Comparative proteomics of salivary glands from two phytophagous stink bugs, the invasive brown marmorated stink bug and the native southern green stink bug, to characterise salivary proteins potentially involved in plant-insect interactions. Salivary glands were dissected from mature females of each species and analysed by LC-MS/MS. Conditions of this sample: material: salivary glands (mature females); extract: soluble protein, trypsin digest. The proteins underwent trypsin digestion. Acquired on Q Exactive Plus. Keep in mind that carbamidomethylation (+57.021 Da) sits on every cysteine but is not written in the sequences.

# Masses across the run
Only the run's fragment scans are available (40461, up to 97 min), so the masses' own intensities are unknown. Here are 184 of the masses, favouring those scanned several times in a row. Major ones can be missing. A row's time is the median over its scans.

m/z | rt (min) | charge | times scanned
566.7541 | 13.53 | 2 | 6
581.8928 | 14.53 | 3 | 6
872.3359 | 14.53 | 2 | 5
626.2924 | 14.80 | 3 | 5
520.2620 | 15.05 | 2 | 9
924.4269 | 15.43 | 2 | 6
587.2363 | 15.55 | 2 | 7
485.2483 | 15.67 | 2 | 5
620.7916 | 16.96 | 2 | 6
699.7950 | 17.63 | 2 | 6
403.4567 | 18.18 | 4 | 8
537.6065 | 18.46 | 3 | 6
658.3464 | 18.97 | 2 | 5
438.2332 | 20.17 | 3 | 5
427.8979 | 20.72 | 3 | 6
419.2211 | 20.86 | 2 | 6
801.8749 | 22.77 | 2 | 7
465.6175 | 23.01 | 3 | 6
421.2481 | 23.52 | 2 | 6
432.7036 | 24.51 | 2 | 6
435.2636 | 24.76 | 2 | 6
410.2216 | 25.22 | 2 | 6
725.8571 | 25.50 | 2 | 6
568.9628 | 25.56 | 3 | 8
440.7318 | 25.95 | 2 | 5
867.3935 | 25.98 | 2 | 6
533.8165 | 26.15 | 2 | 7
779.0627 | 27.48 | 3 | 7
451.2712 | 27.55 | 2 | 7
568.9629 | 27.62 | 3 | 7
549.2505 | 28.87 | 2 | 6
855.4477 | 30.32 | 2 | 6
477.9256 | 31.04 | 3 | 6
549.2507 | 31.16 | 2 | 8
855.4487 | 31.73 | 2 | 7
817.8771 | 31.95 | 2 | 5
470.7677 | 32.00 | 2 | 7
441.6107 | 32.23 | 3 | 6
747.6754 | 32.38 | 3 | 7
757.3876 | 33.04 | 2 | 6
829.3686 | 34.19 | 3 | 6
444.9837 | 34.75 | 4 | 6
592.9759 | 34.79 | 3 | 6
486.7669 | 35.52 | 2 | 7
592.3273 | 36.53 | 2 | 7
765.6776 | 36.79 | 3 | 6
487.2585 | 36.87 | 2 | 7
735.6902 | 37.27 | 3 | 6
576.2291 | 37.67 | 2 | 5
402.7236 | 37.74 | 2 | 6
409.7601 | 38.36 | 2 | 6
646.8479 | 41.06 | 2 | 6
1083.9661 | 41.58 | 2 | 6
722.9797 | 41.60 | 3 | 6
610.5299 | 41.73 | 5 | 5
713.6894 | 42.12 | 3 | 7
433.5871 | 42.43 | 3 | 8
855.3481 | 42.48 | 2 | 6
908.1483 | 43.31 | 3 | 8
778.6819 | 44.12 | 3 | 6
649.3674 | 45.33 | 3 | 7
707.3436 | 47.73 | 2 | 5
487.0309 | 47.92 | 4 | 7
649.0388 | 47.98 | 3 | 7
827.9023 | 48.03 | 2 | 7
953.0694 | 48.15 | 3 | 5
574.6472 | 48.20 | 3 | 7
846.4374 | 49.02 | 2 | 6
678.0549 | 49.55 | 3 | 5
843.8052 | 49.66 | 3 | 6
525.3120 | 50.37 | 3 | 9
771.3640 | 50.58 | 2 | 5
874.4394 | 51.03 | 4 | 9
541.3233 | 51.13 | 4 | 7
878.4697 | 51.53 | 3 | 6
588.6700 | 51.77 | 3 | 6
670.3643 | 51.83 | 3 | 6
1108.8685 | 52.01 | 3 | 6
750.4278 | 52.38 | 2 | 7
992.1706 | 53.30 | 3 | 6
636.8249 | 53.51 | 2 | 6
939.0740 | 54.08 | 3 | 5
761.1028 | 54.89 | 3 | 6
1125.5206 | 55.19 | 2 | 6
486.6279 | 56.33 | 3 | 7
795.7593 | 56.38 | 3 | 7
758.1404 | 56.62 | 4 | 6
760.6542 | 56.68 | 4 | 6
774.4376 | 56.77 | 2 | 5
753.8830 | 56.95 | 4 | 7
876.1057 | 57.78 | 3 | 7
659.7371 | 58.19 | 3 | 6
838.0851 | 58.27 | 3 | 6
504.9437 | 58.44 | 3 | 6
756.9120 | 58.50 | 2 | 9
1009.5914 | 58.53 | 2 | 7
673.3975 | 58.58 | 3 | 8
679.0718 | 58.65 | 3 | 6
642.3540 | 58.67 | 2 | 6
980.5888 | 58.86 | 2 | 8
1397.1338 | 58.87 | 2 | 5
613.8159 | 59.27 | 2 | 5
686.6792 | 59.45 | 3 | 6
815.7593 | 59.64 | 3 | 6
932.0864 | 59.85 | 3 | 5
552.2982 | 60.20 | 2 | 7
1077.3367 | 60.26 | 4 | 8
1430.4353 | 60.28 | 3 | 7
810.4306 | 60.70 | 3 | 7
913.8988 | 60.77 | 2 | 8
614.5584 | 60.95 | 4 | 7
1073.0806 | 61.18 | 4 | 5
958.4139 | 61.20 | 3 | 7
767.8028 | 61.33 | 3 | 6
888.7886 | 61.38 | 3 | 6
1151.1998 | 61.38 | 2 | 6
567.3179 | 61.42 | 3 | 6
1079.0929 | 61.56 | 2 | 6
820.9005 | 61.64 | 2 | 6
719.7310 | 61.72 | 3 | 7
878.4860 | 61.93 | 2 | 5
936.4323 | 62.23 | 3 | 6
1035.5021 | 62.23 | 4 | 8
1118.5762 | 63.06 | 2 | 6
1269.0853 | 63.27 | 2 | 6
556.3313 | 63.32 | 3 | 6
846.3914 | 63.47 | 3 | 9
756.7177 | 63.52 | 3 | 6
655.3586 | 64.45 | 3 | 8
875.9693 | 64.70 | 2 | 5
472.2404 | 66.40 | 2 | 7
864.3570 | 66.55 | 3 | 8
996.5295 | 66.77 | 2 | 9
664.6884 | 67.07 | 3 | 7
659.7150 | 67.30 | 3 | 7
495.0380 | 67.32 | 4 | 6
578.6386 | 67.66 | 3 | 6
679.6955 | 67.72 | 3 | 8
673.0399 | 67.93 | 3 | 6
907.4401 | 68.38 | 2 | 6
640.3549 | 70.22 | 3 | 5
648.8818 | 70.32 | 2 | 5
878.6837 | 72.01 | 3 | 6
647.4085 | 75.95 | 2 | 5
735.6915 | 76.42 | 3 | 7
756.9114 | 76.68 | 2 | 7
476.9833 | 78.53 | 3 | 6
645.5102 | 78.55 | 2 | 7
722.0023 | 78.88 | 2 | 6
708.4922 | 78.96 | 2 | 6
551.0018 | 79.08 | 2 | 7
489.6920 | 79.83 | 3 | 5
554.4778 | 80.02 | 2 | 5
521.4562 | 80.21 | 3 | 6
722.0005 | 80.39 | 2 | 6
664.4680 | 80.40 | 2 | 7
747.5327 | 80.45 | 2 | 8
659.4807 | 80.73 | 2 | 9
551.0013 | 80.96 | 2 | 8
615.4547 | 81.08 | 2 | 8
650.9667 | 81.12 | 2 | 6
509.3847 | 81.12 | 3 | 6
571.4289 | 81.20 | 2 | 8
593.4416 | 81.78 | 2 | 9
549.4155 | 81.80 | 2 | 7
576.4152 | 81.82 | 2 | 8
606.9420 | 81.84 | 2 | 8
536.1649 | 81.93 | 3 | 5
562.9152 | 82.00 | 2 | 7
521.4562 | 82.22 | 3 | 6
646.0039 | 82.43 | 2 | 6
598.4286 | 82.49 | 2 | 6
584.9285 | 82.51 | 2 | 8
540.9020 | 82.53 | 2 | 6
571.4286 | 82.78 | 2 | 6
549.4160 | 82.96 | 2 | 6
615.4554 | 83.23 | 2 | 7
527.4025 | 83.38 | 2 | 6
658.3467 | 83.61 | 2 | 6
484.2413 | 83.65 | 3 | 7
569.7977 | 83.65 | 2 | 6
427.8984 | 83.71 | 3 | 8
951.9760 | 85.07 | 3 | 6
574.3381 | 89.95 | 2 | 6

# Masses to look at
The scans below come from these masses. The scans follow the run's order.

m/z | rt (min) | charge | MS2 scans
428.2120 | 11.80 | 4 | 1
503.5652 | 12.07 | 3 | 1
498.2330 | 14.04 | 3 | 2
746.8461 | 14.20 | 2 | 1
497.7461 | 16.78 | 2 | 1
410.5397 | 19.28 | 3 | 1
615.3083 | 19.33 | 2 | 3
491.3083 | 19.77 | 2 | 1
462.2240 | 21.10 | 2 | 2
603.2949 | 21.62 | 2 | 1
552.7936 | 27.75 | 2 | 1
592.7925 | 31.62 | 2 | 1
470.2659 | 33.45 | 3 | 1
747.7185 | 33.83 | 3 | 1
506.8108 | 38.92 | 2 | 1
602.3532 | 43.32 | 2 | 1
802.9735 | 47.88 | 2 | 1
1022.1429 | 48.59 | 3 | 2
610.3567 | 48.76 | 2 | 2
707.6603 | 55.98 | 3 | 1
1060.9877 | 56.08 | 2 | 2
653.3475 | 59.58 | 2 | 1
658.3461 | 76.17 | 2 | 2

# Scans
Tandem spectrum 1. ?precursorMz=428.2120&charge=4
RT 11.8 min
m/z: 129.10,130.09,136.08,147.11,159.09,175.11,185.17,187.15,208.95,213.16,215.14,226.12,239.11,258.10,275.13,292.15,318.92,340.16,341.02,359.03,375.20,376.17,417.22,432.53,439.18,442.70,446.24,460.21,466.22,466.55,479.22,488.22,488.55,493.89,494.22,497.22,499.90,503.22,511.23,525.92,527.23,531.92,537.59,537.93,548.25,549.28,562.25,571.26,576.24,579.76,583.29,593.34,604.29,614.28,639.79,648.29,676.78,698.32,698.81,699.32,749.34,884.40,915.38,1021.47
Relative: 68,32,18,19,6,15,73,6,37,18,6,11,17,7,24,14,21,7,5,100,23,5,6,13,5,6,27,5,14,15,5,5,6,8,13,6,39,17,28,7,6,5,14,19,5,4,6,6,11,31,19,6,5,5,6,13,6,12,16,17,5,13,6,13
Assignments: a2 at 185.17, y1-H2O at 129.10, y13 3+ at 499.90, y1-NH3 at 130.09, y10 2+ at 579.76, y9 2+ at 511.23, y5 at 446.24, int(HH) at 275.13, y4 at 375.20, y6 at 583.29, y1 at 147.11, y14 3+ M+1 at 537.93, b2 at 213.16, y12 2+ M+1 at 699.32, int(TH) at 239.11, y12 2+ at 698.81, y12 3+ M+1 at 466.55, y14 3+ at 537.59, y6 2+ at 292.15, y12 3+ at 466.22, y11 3+ at 432.53, y11 2+ at 648.29, y9 at 1021.47, y8 at 884.40, y7 at 698.32, int(TTH) at 340.16, immonium W at 159.09, y8 2+ at 442.70, int(LT-CO) at 187.15, int(LT) at 215.14, y11-NH3 2+ at 639.79, y13 2+ at 749.34, int(HWD) at 439.18, int(THH) at 376.17
Putative peptide: VLTTHHHWDHAGGNK
Posterior probability: 99%

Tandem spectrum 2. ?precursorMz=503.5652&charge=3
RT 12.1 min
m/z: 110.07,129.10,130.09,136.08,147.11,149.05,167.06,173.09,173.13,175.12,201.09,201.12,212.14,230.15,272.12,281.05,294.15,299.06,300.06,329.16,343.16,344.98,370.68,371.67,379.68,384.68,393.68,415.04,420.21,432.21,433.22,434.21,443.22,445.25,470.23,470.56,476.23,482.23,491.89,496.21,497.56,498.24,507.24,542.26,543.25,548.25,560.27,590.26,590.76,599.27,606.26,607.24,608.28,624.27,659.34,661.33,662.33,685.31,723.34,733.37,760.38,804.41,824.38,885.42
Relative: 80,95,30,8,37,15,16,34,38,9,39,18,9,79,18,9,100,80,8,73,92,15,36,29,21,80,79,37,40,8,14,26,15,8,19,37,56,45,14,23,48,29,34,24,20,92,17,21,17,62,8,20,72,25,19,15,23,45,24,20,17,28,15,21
Assignments: y2 at 294.15, y1-H2O at 129.10, b5 2+ at 343.16, b4 at 548.25, immonium H at 110.07, b6-H2O 2+ at 384.68, y2-CH4SO at 230.15, b6 2+ at 393.68, b10 2+ at 608.28, b10-H2O 2+ at 599.27, precursor-H2O 3+ at 497.56, precursor-CH4SO 3+ at 482.23, b5 at 685.31, int(TV-CO) at 173.13, y1 at 147.11, b8 2+ at 507.24, y1-NH3 at 130.09, b8-H2O 2+ at 498.24, b7-H2O 2+ at 434.21, y5 at 624.27, y6 at 723.34, y4 at 496.21, b7 at 885.42, y5-NH3 at 607.24, y6-CH4SO at 659.34, int(TV) at 201.12, y7-CH4SO at 760.38, y5-CH4SO at 560.27, y7 at 824.38, b7 2+ at 443.22, b3 at 433.22, y5-H2O at 606.26, y4-CH4SO at 432.21
Putative peptide: RFD[+14.0157]DHTVQSDM[+15.9949]K
Posterior probability: 45%
Other possibilities: R[+14.0157]FDDHTVQSDM[+15.9949]K - 35%; RFDD[+14.0157]HTVQSDM[+15.9949]K - 5%
The fragments leave the site open.

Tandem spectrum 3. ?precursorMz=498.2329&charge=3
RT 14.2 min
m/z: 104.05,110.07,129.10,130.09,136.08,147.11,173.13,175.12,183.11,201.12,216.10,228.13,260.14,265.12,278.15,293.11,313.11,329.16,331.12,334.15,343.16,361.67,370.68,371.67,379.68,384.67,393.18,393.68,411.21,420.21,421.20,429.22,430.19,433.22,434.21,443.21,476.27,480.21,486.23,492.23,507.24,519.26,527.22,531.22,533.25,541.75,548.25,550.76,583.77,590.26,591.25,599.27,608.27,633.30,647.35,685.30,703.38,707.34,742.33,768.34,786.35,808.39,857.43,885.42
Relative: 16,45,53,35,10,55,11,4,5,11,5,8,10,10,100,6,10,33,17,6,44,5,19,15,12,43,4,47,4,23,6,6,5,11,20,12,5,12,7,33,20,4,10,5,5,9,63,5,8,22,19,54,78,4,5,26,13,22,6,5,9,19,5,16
Assignments: none made
Putative peptide: no reliable match

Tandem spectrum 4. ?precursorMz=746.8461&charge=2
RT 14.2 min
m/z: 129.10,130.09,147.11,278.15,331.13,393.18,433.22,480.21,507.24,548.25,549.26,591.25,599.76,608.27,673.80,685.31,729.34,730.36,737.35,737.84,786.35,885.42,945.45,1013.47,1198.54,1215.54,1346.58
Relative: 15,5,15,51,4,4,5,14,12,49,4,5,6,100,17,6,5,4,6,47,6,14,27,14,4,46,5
Assignments: y5 at 608.27, y2 at 278.15, b4 at 548.25, precursor-H2O 2+ at 737.84, b10 at 1215.54, y8 at 945.45, b11 2+ at 673.80, y1 at 147.11, y1-H2O at 129.10, b7 at 885.42, y4 at 480.21, b8 at 1013.47, b8 2+ at 507.24, b10-NH3 2+ at 599.76, b5 at 685.31, b6 at 786.35, y1-NH3 at 130.09, b11 at 1346.58, b3 at 433.22, y5-NH3 at 591.25, y3 at 393.18, int(QSD) at 331.13
Putative peptide: RFD[+14.0157]DHTVQSDMK
Posterior probability: 50%
Other possibilities: R[+14.0157]FDDHTVQSDMK - 35%
The fragments leave the site open.

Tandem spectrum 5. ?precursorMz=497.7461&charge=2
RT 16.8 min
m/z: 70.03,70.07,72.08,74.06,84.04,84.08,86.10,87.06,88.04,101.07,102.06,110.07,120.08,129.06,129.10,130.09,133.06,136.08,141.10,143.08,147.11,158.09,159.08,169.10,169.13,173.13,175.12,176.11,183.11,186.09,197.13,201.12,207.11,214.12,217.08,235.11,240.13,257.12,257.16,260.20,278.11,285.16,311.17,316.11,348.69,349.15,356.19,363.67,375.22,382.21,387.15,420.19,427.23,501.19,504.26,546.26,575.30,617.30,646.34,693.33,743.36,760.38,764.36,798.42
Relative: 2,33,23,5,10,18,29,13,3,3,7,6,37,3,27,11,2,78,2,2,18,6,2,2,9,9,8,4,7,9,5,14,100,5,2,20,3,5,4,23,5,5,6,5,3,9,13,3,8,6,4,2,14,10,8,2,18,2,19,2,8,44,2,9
Assignments: a2 at 207.11, immonium Y at 136.08, y7 at 760.38, immonium L/I at 86.10, y1-H2O at 129.10, y2 at 260.20, b2 at 235.11, y6 at 646.34, immonium K-NH3 at 84.08, y1 at 147.11, y5 at 575.30, immonium N at 87.06, y1-NH3 at 130.09, immonium E-H2O at 84.04, b3 at 349.15, int(NA) at 186.09, y7-NH3 at 743.36, y3 at 375.22, y4 at 504.26, immonium E at 102.06, int(NA-CO) at 158.09, int(NAA) at 257.12, int(YN) at 278.11, int(AED) at 316.11, int(AAED) at 387.15, immonium D at 88.04, b4 at 420.19, int(AA) at 143.08
Putative peptide: AYNAAEDIK
Posterior probability: 99%

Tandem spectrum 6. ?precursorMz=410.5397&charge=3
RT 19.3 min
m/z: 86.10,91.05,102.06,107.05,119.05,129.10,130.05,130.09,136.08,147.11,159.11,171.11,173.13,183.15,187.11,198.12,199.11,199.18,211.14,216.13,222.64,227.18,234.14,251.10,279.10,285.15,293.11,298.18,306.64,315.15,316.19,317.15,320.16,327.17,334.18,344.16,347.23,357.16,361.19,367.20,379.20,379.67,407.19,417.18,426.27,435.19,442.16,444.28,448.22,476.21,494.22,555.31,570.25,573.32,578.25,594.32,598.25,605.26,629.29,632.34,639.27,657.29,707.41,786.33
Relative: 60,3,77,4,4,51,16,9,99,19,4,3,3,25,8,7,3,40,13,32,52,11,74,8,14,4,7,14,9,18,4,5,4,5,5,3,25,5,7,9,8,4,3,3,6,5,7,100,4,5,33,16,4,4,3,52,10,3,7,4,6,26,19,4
Assignments: y4 at 444.28, immonium Y at 136.08, immonium E at 102.06, y2 at 234.14, immonium L/I at 86.10, y4 2+ at 222.64, y1-H2O at 129.10, b4 at 494.22, b2 at 216.13, b5 at 657.29, int(PL-CO) at 183.15, y3 at 347.23, y1 at 147.11, y5-H2O at 555.31, int(PLS) at 298.18, int(YD) at 279.10, int(PL) at 211.14, y1-NH3 at 130.09, int(YD-CO) at 251.10, b3 at 379.20, int(YE) at 293.11, int(YDY) at 442.16, a5 at 629.29, b2-H2O at 198.12, b3-H2O at 361.19, y4-H2O at 426.27, b5-H2O at 639.27, b4-H2O at 476.21, b6 at 786.33, int(KYDY) at 570.25, y5 at 573.32, b2-NH3 at 199.11, int(KYD) at 407.19
Putative peptide: SKYDYEPLSK
Posterior probability: 99%

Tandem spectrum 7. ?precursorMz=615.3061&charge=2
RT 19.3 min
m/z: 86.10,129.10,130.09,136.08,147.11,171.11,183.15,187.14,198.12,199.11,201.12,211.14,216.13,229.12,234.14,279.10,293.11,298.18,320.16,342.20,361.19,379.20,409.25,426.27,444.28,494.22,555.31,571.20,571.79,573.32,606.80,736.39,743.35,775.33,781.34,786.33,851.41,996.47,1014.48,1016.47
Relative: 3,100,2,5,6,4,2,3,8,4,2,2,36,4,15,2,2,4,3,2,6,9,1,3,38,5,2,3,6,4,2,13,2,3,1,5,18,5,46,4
The same neutral mass as scan 6, in a different charge state and at about the same time. Recurring here: scan 6's b2, b3, b4, b6, y1, y2, y4 and y5.
Assignments: y1-H2O at 129.10, y8 at 1014.48, y4 at 444.28, b2 at 216.13, y7 at 851.41, y2 at 234.14, y6 at 736.39, b3 at 379.20, b2-H2O at 198.12, y9 2+ at 571.79, b3-H2O at 361.19, y1 at 147.11, immonium Y at 136.08, b8 at 996.47, b4 at 494.22, b6 at 786.33, int(PLS) at 298.18, y5 at 573.32, b2-NH3 at 199.11, immonium L/I at 86.10, int(YDYE) at 571.20, y4-H2O at 426.27, int(PL) at 211.14, y1-NH3 at 130.09, y5-H2O at 555.31, precursor-NH3 2+ at 606.80, int(LS) at 201.12, int(PL-CO) at 183.15, int(YD) at 279.10, int(YE) at 293.11
Putative peptide: SKYDYEPLSK
Posterior probability: 99%

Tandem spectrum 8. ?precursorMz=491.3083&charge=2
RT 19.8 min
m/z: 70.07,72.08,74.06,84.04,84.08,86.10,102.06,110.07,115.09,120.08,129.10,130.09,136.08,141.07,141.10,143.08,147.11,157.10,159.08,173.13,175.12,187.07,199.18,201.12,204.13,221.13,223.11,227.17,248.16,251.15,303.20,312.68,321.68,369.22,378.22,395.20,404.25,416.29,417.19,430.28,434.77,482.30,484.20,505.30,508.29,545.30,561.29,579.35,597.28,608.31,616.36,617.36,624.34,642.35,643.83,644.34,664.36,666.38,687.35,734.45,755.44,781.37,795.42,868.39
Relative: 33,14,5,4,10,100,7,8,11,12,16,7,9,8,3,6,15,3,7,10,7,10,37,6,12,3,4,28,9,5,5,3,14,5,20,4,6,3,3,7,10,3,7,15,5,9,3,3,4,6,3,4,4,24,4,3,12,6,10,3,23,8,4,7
Assignments: immonium L/I at 86.10, a2 at 199.18, b2 at 227.17, y6 at 642.35, y7 at 755.44, y7 2+ at 378.22, y1-H2O at 129.10, y5 at 505.30, y1 at 147.11, immonium V at 72.08, y6 2+ at 321.68, immonium K-NH3 at 84.08, y8 2+ at 434.77, int(VT-CO) at 173.13, y2 at 248.16, immonium H at 110.07, int(TG-H2O) at 141.07, y1-NH3 at 130.09, int(TG) at 159.08, y4 at 404.25, int(VT) at 201.12, y7-H2O 2+ at 369.22, immonium T at 74.06, int(IH) at 251.15, y6-H2O at 624.34, int(HTGV) at 395.20, y6-H2O 2+ at 312.68, precursor-H2O 2+ at 482.30, b7 at 734.45, int(GV) at 157.10
Putative peptide: LLIHTGVTK
Posterior probability: 99%

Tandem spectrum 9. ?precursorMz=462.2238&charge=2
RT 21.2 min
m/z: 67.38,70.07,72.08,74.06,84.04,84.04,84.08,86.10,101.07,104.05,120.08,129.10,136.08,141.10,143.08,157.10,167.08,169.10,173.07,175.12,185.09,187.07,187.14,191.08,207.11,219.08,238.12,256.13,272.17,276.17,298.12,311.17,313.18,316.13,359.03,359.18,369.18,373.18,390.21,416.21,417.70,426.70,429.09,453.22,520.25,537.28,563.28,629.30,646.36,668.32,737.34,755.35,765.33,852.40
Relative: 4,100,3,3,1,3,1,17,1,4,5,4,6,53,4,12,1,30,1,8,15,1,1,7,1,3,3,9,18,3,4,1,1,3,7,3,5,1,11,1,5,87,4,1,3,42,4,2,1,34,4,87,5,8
Assignments: immonium P at 70.07, y6 at 755.35, y7 2+ at 426.70, a2 at 141.10, y4 at 537.28, y5 at 668.32, b2 at 169.10, int(PS) at 185.09, int(PS-CO) at 157.10, y3 at 390.21, b3 at 256.13, y7 at 852.40, y1 at 175.12, int(SM-CO) at 191.08, y6-H2O 2+ at 369.18, immonium F at 120.08, y7-H2O 2+ at 417.70, y6-H2O at 737.34, int(PSM-H2O) at 298.12, immonium M at 104.05, int(PSM) at 316.13, immonium T at 74.06, y2 at 276.17, y4-NH3 at 520.25, int(SM) at 219.08, b3-H2O at 238.12, int(PS-H2O) at 167.08, precursor-H2O 2+ at 453.22, y3-NH3 at 373.18
Putative peptide: APSMFNTR
Posterior probability: 99%

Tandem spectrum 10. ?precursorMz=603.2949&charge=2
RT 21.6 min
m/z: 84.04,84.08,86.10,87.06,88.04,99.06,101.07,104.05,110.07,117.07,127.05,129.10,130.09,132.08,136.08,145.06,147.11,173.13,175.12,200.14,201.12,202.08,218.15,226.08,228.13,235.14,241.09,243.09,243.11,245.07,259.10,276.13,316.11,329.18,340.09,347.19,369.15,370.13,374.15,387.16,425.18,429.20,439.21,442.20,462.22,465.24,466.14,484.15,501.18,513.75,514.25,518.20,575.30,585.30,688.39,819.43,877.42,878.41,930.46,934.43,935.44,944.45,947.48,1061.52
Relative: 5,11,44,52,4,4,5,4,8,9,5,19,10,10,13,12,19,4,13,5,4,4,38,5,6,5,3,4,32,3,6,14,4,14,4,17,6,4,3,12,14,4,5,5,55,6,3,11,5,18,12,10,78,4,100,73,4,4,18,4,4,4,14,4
Assignments: y6 at 688.39, y5 at 575.30, y7 at 819.43, y4 at 462.22, immonium N at 87.06, immonium L/I at 86.10, y2 at 218.15, int(NQ) at 243.11, y1-H2O at 129.10, y1 at 147.11, y8-NH3 at 930.46, y3 at 347.19, y3-H2O at 329.18, y8 at 947.48, b4 at 387.16, b2 at 145.06, immonium K-NH3 at 84.08, y1-NH3 at 130.09, b5 at 518.20, a2 at 117.07, y8-H2O 2+ at 465.24, b3 at 259.10, b4-H2O at 369.15, y2-H2O at 200.14, b5-NH3 at 501.18, immonium Q at 101.07, b2-H2O at 127.05, immonium E-H2O at 84.04, b4-NH3 at 370.13, int(DEA) at 316.11, y2-NH3 at 201.12, immonium D at 88.04, int(IDEA) at 429.20, immonium M at 104.05, int(SN) at 202.08, b3-H2O at 241.09, int(DE) at 245.07, int(NQM) at 374.15
Putative peptide: GSNQMIIDEAK
Posterior probability: 99%

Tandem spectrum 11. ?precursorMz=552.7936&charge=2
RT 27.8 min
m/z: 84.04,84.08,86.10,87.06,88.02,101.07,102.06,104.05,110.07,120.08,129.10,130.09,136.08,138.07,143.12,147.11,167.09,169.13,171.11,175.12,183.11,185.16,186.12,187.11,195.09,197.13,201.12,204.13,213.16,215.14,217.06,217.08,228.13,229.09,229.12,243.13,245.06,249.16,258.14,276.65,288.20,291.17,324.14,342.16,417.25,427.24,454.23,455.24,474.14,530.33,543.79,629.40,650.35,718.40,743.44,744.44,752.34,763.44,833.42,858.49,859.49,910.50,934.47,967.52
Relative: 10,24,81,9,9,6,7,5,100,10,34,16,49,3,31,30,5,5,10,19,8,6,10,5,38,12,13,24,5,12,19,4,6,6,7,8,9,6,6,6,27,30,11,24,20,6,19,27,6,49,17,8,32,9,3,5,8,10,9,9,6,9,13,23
Assignments: immonium H at 110.07, immonium L/I at 86.10, immonium Y at 136.08, b2 at 195.09, y1-H2O at 129.10, y6 at 650.35, y3 at 291.17, y1 at 147.11, b4 at 455.24, y2 at 204.13, immonium K-NH3 at 84.08, b3 at 342.16, y9 at 967.52, y4 at 454.23, precursor-H2O 2+ at 543.79, y1-NH3 at 130.09, int(PV) at 197.13, b3-H2O at 324.14, y2-H2O at 186.12, y7 at 763.44, immonium F at 120.08, y8 at 910.50, a4 at 427.24, b5 2+ at 276.65, y2-NH3 at 187.11, a2 at 167.09, int(PV-CO) at 169.13
Putative peptide: HGFLPVYSGK
Posterior probability: 99%

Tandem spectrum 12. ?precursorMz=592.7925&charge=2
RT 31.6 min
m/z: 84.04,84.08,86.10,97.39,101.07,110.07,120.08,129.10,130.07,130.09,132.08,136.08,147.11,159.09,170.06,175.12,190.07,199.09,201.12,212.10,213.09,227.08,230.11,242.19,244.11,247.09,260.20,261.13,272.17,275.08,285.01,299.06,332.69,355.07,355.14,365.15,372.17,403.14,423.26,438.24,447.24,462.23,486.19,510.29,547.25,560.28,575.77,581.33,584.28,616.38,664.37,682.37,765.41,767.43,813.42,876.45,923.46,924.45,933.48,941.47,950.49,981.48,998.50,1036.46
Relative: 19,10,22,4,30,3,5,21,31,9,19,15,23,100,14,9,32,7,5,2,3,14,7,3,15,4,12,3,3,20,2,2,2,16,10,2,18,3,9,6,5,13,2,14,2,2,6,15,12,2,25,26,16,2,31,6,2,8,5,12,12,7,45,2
Assignments: immonium W at 159.09, y9 at 998.50, y7 at 813.42, immonium Q at 101.07, y6 at 682.37, y6-H2O at 664.37, y1 at 147.11, immonium L/I at 86.10, y1-H2O at 129.10, immonium Q-NH3 at 84.04, b3 at 372.17, y5 at 581.33, b2 at 244.11, immonium Y at 136.08, y4 at 510.29, y8-H2O 2+ at 462.23, y8 at 941.47, precursor-NH3 2+ at 584.28, y2 at 260.20, immonium K-NH3 at 84.08, b3-NH3 at 355.14, y3 at 423.26, y1-NH3 at 130.09, y8-NH3 at 924.45, y9-NH3 at 981.48, y2-H2O at 242.19, y8-H2O at 923.46, b4-NH3 at 486.19, y6-H2O 2+ at 332.69
Putative peptide: WGQMTASYLK
Posterior probability: 99%

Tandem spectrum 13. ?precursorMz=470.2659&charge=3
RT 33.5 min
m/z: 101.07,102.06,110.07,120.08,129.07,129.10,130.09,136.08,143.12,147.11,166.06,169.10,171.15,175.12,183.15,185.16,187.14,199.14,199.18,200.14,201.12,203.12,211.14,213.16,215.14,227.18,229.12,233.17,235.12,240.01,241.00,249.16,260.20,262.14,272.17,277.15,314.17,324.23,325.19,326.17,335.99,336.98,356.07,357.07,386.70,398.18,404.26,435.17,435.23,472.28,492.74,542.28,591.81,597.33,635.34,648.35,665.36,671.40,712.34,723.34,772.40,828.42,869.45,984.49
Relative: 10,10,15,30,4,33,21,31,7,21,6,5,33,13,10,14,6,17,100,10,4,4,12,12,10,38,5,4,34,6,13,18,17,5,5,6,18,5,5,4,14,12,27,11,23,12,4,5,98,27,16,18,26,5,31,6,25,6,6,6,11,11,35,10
Assignments: a2 at 199.18, y7 2+ at 435.23, b2 at 227.18, y7 at 869.45, int(PH) at 235.12, y1-H2O at 129.10, int(VV-CO) at 171.15, y5 at 635.34, immonium Y at 136.08, y4 at 472.28, y10 2+ at 591.81, y6 2+ at 386.70, y1-NH3 at 130.09, y1 at 147.11, y9 2+ at 542.28, int(VVD) at 314.17, int(VV) at 199.14, y8 2+ at 492.74, immonium H at 110.07, int(IV-CO) at 185.16, int(IV) at 213.16, int(PHY) at 398.18, int(PL) at 211.14, y6 at 772.40, int(PL-CO) at 183.15, y8 at 984.49, int(PHYPLD) at 723.34, y11 2+ at 648.35, int(LD) at 229.12, y2 at 262.14, int(LD-CO) at 201.12, int(PLD) at 326.17
Putative peptide: LIVVDPHYPLDK
Posterior probability: 99%

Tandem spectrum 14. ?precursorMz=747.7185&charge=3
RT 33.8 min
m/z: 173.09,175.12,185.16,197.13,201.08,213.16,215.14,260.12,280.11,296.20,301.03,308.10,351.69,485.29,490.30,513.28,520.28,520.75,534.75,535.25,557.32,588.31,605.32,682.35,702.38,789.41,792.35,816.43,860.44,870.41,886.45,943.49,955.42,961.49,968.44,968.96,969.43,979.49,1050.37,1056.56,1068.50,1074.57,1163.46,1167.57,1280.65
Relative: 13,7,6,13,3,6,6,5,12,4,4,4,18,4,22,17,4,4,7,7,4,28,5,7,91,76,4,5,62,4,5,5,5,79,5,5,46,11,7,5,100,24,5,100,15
Assignments: b10 at 1167.57, b9 at 1068.50, y6 at 702.38, y9 at 961.49, y7 at 789.41, y8 at 860.44, b8 at 969.43, y4 at 490.30, y6 2+ at 351.69, b4 at 513.28, b11 at 1280.65, int(IT-H2O) at 197.13, int(TA) at 173.09, y1 at 175.12, b12-H2O 2+ at 682.35, b9 2+ M+1 at 535.25, b9 2+ at 534.75, b2 at 213.16, int(IT) at 215.14, a2 at 185.16, y9-H2O at 943.49, int(TAS) at 260.12, y10-H2O at 1056.56, y5 at 605.32, a4 at 485.29
Putative peptide: VIYHPDEDVVITASPDTTIR
Posterior probability: 99%

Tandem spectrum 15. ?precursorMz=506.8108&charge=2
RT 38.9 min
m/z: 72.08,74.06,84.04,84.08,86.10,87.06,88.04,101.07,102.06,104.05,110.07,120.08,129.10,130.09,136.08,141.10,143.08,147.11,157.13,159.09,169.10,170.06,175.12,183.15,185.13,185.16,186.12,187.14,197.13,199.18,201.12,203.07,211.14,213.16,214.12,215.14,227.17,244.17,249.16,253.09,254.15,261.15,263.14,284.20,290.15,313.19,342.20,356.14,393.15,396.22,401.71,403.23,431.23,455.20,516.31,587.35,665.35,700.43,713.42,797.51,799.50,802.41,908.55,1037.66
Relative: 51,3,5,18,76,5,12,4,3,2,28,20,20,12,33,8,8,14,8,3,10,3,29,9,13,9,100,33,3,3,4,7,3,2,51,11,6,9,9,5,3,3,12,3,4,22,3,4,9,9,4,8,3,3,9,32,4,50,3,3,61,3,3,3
Assignments: a2 at 186.12, immonium L/I at 86.10, y7 at 799.50, immonium V at 72.08, b2 at 214.12, y6 at 700.43, y5 at 587.35, y1 at 175.12, b3 at 313.19, int(IA) at 185.13, immonium D at 88.04, y4 at 516.31, int(VI-CO) at 185.16, int(IA-CO) at 157.13, y3 at 403.23, int(LI) at 227.17, a1 at 87.06, y2 at 290.15, int(VIA) at 284.20, int(LI-CO) at 199.18, int(LID) at 342.20, int(VI) at 213.16
Putative peptide: NVVIALIDR
Posterior probability: 98%

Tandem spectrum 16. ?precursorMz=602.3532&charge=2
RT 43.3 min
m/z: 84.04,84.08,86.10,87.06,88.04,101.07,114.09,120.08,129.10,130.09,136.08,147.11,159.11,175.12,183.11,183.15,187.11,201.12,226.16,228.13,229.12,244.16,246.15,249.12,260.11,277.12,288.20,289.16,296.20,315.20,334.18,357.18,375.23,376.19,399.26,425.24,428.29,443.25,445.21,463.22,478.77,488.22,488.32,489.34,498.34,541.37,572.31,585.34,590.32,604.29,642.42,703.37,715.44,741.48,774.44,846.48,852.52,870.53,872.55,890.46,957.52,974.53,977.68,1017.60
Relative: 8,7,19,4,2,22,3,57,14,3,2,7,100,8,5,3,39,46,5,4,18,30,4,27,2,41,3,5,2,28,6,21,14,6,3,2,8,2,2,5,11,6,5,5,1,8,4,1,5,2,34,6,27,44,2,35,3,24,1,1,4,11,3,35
Assignments: a2 at 159.11, immonium F at 120.08, int(VT) at 201.12, y7 at 741.48, int(FE) at 277.12, b2 at 187.11, y9 at 1017.60, y6 at 642.42, y2 at 244.16, y3 at 315.20, int(FE-CO) at 249.12, y8 at 870.53, immonium L/I at 86.10, y1-H2O at 129.10, immonium E-H2O at 84.04, y4 at 428.29, y5 at 541.37, immonium K-NH3 at 84.08, y1 at 147.11, b3 at 334.18, int(VFE) at 376.19, b4 at 463.22, int(VT-H2O) at 183.11, y2-H2O at 226.16, y8-H2O at 852.52, int(TLIA) at 399.26, y1-NH3 at 130.09, int(EVTL) at 443.25, b4-H2O at 445.21
Putative peptide: SVFEVTLIAPK
Posterior probability: 99%
Likely interfering peptide: DLQMINISLR/2 at m/z 601.83, with y1 at 175.12, b2 at 229.12, y2 at 288.20, b3 at 357.18, y3 at 375.23, b4 at 488.22, y4 at 488.32, y6 at 715.44, y7 at 846.48

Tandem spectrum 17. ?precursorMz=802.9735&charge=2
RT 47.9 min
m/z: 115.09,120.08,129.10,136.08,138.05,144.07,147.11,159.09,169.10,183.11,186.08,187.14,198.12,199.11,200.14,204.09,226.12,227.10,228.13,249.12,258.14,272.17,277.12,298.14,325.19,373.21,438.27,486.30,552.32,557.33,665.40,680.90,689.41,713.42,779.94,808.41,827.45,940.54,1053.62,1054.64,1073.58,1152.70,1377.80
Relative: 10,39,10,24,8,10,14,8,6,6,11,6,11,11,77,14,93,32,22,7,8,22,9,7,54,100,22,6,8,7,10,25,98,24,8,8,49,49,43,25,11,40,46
Assignments: y3 at 373.21, y13 2+ at 689.41, int(PQ) at 226.12, a2 at 200.14, b3 at 325.19, y9 at 940.54, y8 at 827.45, y13 at 1377.80, y10 at 1053.62, y11 at 1152.70, int(PE) at 227.10, y13-NH3 2+ at 680.90, y7 at 713.42, b2 at 228.13, int(LPQV) at 438.27, y1 at 147.11, int(PE-CO) at 199.11, int(PQ-CO) at 198.12, y1-H2O at 129.10, b6 at 665.40, b5 at 552.32, y2-H2O at 258.14, y5 at 557.33, y4 at 486.30
Putative peptide: NLPQVLLNGVALPEK
Posterior probability: 99%

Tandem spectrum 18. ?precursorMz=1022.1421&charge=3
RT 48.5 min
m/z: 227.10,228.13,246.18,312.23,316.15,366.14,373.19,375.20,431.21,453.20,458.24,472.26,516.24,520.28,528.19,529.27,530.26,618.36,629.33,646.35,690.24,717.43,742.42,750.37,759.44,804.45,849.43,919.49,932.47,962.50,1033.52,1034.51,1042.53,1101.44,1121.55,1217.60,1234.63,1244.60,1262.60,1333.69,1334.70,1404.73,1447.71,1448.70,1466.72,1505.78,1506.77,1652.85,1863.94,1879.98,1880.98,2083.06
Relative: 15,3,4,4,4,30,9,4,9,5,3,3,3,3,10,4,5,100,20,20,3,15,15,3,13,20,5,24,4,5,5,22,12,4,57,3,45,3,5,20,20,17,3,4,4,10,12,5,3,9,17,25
Assignments: none made
Putative peptide: unknown

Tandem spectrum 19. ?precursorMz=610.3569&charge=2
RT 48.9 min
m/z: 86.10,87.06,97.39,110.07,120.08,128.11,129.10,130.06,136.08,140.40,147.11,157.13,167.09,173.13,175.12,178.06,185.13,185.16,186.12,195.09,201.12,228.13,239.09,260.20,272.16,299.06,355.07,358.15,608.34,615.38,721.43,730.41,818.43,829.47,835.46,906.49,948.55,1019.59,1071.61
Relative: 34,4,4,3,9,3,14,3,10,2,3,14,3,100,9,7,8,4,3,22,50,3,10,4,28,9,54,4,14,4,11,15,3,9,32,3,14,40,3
Assignments: a2 at 173.13, b2 at 201.12, y9 at 1019.59, immonium L/I at 86.10, y7 at 835.46, b3 at 272.16, y8 at 948.55, y1-H2O at 129.10, int(IA-CO) at 157.13, y5 at 608.34, y6 at 721.43, immonium F at 120.08, int(IA) at 185.13, immonium N at 87.06, y2 at 260.20, y1 at 147.11, int(LN) at 228.13
Putative peptide: SIALNINSFLK
Posterior probability: 99%

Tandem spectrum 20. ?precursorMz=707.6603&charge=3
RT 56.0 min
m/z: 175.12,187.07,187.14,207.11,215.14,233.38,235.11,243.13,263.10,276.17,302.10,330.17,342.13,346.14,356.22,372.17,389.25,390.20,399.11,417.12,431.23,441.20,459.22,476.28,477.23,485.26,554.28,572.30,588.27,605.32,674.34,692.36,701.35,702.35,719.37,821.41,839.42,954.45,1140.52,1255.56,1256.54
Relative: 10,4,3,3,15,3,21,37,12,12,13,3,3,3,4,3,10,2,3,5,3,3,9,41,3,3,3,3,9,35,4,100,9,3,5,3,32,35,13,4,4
Assignments: y6 at 692.36, y4 at 476.28, b2 at 243.13, y8 at 954.45, y5 at 605.32, y7 at 839.42, int(SF) at 235.11, a2 at 215.14, int(DGE) at 302.10, y10 at 1140.52, y2 at 276.17, int(FD) at 263.10, y1 at 175.12, y3 at 389.25, b6-H2O at 701.35, int(DGED) at 417.12, b6 at 719.37, y6-H2O at 674.34, y11 at 1255.56, int(GE) at 187.07, b3 at 356.22, b4 at 485.26, int(EIE) at 372.17, int(SF-CO) at 207.11, b5-H2O at 554.28, y7-H2O at 821.41
Putative peptide: IEIESFFDGEDFSESLTR
Posterior probability: 99%

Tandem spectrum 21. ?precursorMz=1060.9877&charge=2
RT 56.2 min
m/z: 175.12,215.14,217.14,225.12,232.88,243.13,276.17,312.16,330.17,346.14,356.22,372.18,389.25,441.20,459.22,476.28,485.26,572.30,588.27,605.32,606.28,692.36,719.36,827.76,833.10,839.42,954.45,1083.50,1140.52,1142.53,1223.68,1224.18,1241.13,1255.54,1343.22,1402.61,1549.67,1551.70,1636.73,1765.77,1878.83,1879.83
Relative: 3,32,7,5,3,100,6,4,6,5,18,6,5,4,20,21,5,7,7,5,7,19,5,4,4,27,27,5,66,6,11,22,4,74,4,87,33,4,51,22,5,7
The same neutral mass as scan 20, in a different charge state and at about the same time. Recurring here: scan 20's y3, y4, y5, y6, y7, y8, y10 and y11.
Assignments: b2 at 243.13, y12 at 1402.61, y11 at 1255.54, y10 at 1140.52, y14 at 1636.73, y13 at 1549.67, a2 at 215.14, y8 at 954.45, y7 at 839.42, y15 at 1765.77, y4 at 476.28, y6 at 692.36, b3 at 356.22, y16 M+1 at 1879.83, int(EIE) at 372.18, y2 at 276.17, int(IES) at 330.17, b2-H2O at 225.12, b6 at 719.36, b4 at 485.26, y5 at 605.32, y16 at 1878.83, y9 at 1083.50, y3 at 389.25, int(IES-H2O) at 312.16, y1 at 175.12
Putative peptide: IEIESFFDGEDFSESLTR
Posterior probability: 99%

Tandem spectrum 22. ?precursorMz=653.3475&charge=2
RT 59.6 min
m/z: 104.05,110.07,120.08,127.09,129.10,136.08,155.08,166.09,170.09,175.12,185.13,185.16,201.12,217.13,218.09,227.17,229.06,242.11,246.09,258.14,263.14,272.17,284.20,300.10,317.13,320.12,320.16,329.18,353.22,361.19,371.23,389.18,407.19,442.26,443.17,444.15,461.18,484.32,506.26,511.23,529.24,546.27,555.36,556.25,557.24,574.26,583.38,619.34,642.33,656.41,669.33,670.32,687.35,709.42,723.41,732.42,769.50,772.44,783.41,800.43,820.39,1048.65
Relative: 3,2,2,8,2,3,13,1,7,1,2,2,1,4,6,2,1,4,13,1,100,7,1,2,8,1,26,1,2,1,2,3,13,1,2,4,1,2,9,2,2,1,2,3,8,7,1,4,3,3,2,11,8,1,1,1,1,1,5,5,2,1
Assignments: y2 at 263.14, y3 at 320.16, int(GP) at 155.08, y4 at 407.19, b2 at 246.09, b7-NH3 at 670.32, y5 at 506.26, b7 at 687.35, int(GP-CO) at 127.09, b6-NH3 at 557.24, b3 at 317.13, b6 at 574.26, a2 at 218.09, b8 at 800.43, b8-NH3 at 783.41, int(SGP) at 242.11, y6 at 619.34, b5-NH3 at 444.15, y4-H2O at 389.18, immonium M at 104.05, b6-H2O at 556.25, int(LL) at 227.17, b3-NH3 at 300.10, immonium F at 120.08, b5-H2O at 443.17, int(SGLL) at 371.23, b5 at 461.18, y1 at 166.09, a8 at 772.44, a6 at 546.27, y7 at 732.42, b2-NH3 at 229.06, int(ASGL) at 329.18, int(SGL) at 258.14
Putative peptide: NMASGLLLVSGPF
Posterior probability: 99%

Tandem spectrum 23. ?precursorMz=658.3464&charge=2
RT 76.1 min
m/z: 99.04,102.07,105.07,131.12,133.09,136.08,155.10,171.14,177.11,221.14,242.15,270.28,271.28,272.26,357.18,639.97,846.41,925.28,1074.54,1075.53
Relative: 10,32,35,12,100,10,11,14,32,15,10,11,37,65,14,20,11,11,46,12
Assignments: none made
Putative peptide: no confident match

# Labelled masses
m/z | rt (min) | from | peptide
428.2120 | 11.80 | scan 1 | VLTTHHHWDHAGGNK
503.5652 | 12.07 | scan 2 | RFD[+14.0157]DHTVQSDM[+15.9949]K (site uncertain)
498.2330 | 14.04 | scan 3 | unlabelled
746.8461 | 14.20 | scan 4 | RFD[+14.0157]DHTVQSDMK (site uncertain)
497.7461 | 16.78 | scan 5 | AYNAAEDIK
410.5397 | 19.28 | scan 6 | SKYDYEPLSK
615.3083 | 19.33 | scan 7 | SKYDYEPLSK
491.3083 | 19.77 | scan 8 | LLIHTGVTK
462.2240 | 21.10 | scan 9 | APSMFNTR
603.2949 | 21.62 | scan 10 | GSNQMIIDEAK
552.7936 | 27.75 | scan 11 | HGFLPVYSGK
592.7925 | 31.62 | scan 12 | WGQMTASYLK
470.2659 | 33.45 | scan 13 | LIVVDPHYPLDK
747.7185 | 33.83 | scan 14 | VIYHPDEDVVITASPDTTIR
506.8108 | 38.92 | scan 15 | NVVIALIDR
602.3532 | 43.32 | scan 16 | SVFEVTLIAPK
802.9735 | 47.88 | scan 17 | NLPQVLLNGVALPEK
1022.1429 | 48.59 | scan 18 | unlabelled
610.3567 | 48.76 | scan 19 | SIALNINSFLK
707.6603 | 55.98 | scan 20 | IEIESFFDGEDFSESLTR
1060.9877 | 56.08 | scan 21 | IEIESFFDGEDFSESLTR
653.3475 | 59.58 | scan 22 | NMASGLLLVSGPF
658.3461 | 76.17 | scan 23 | unlabelled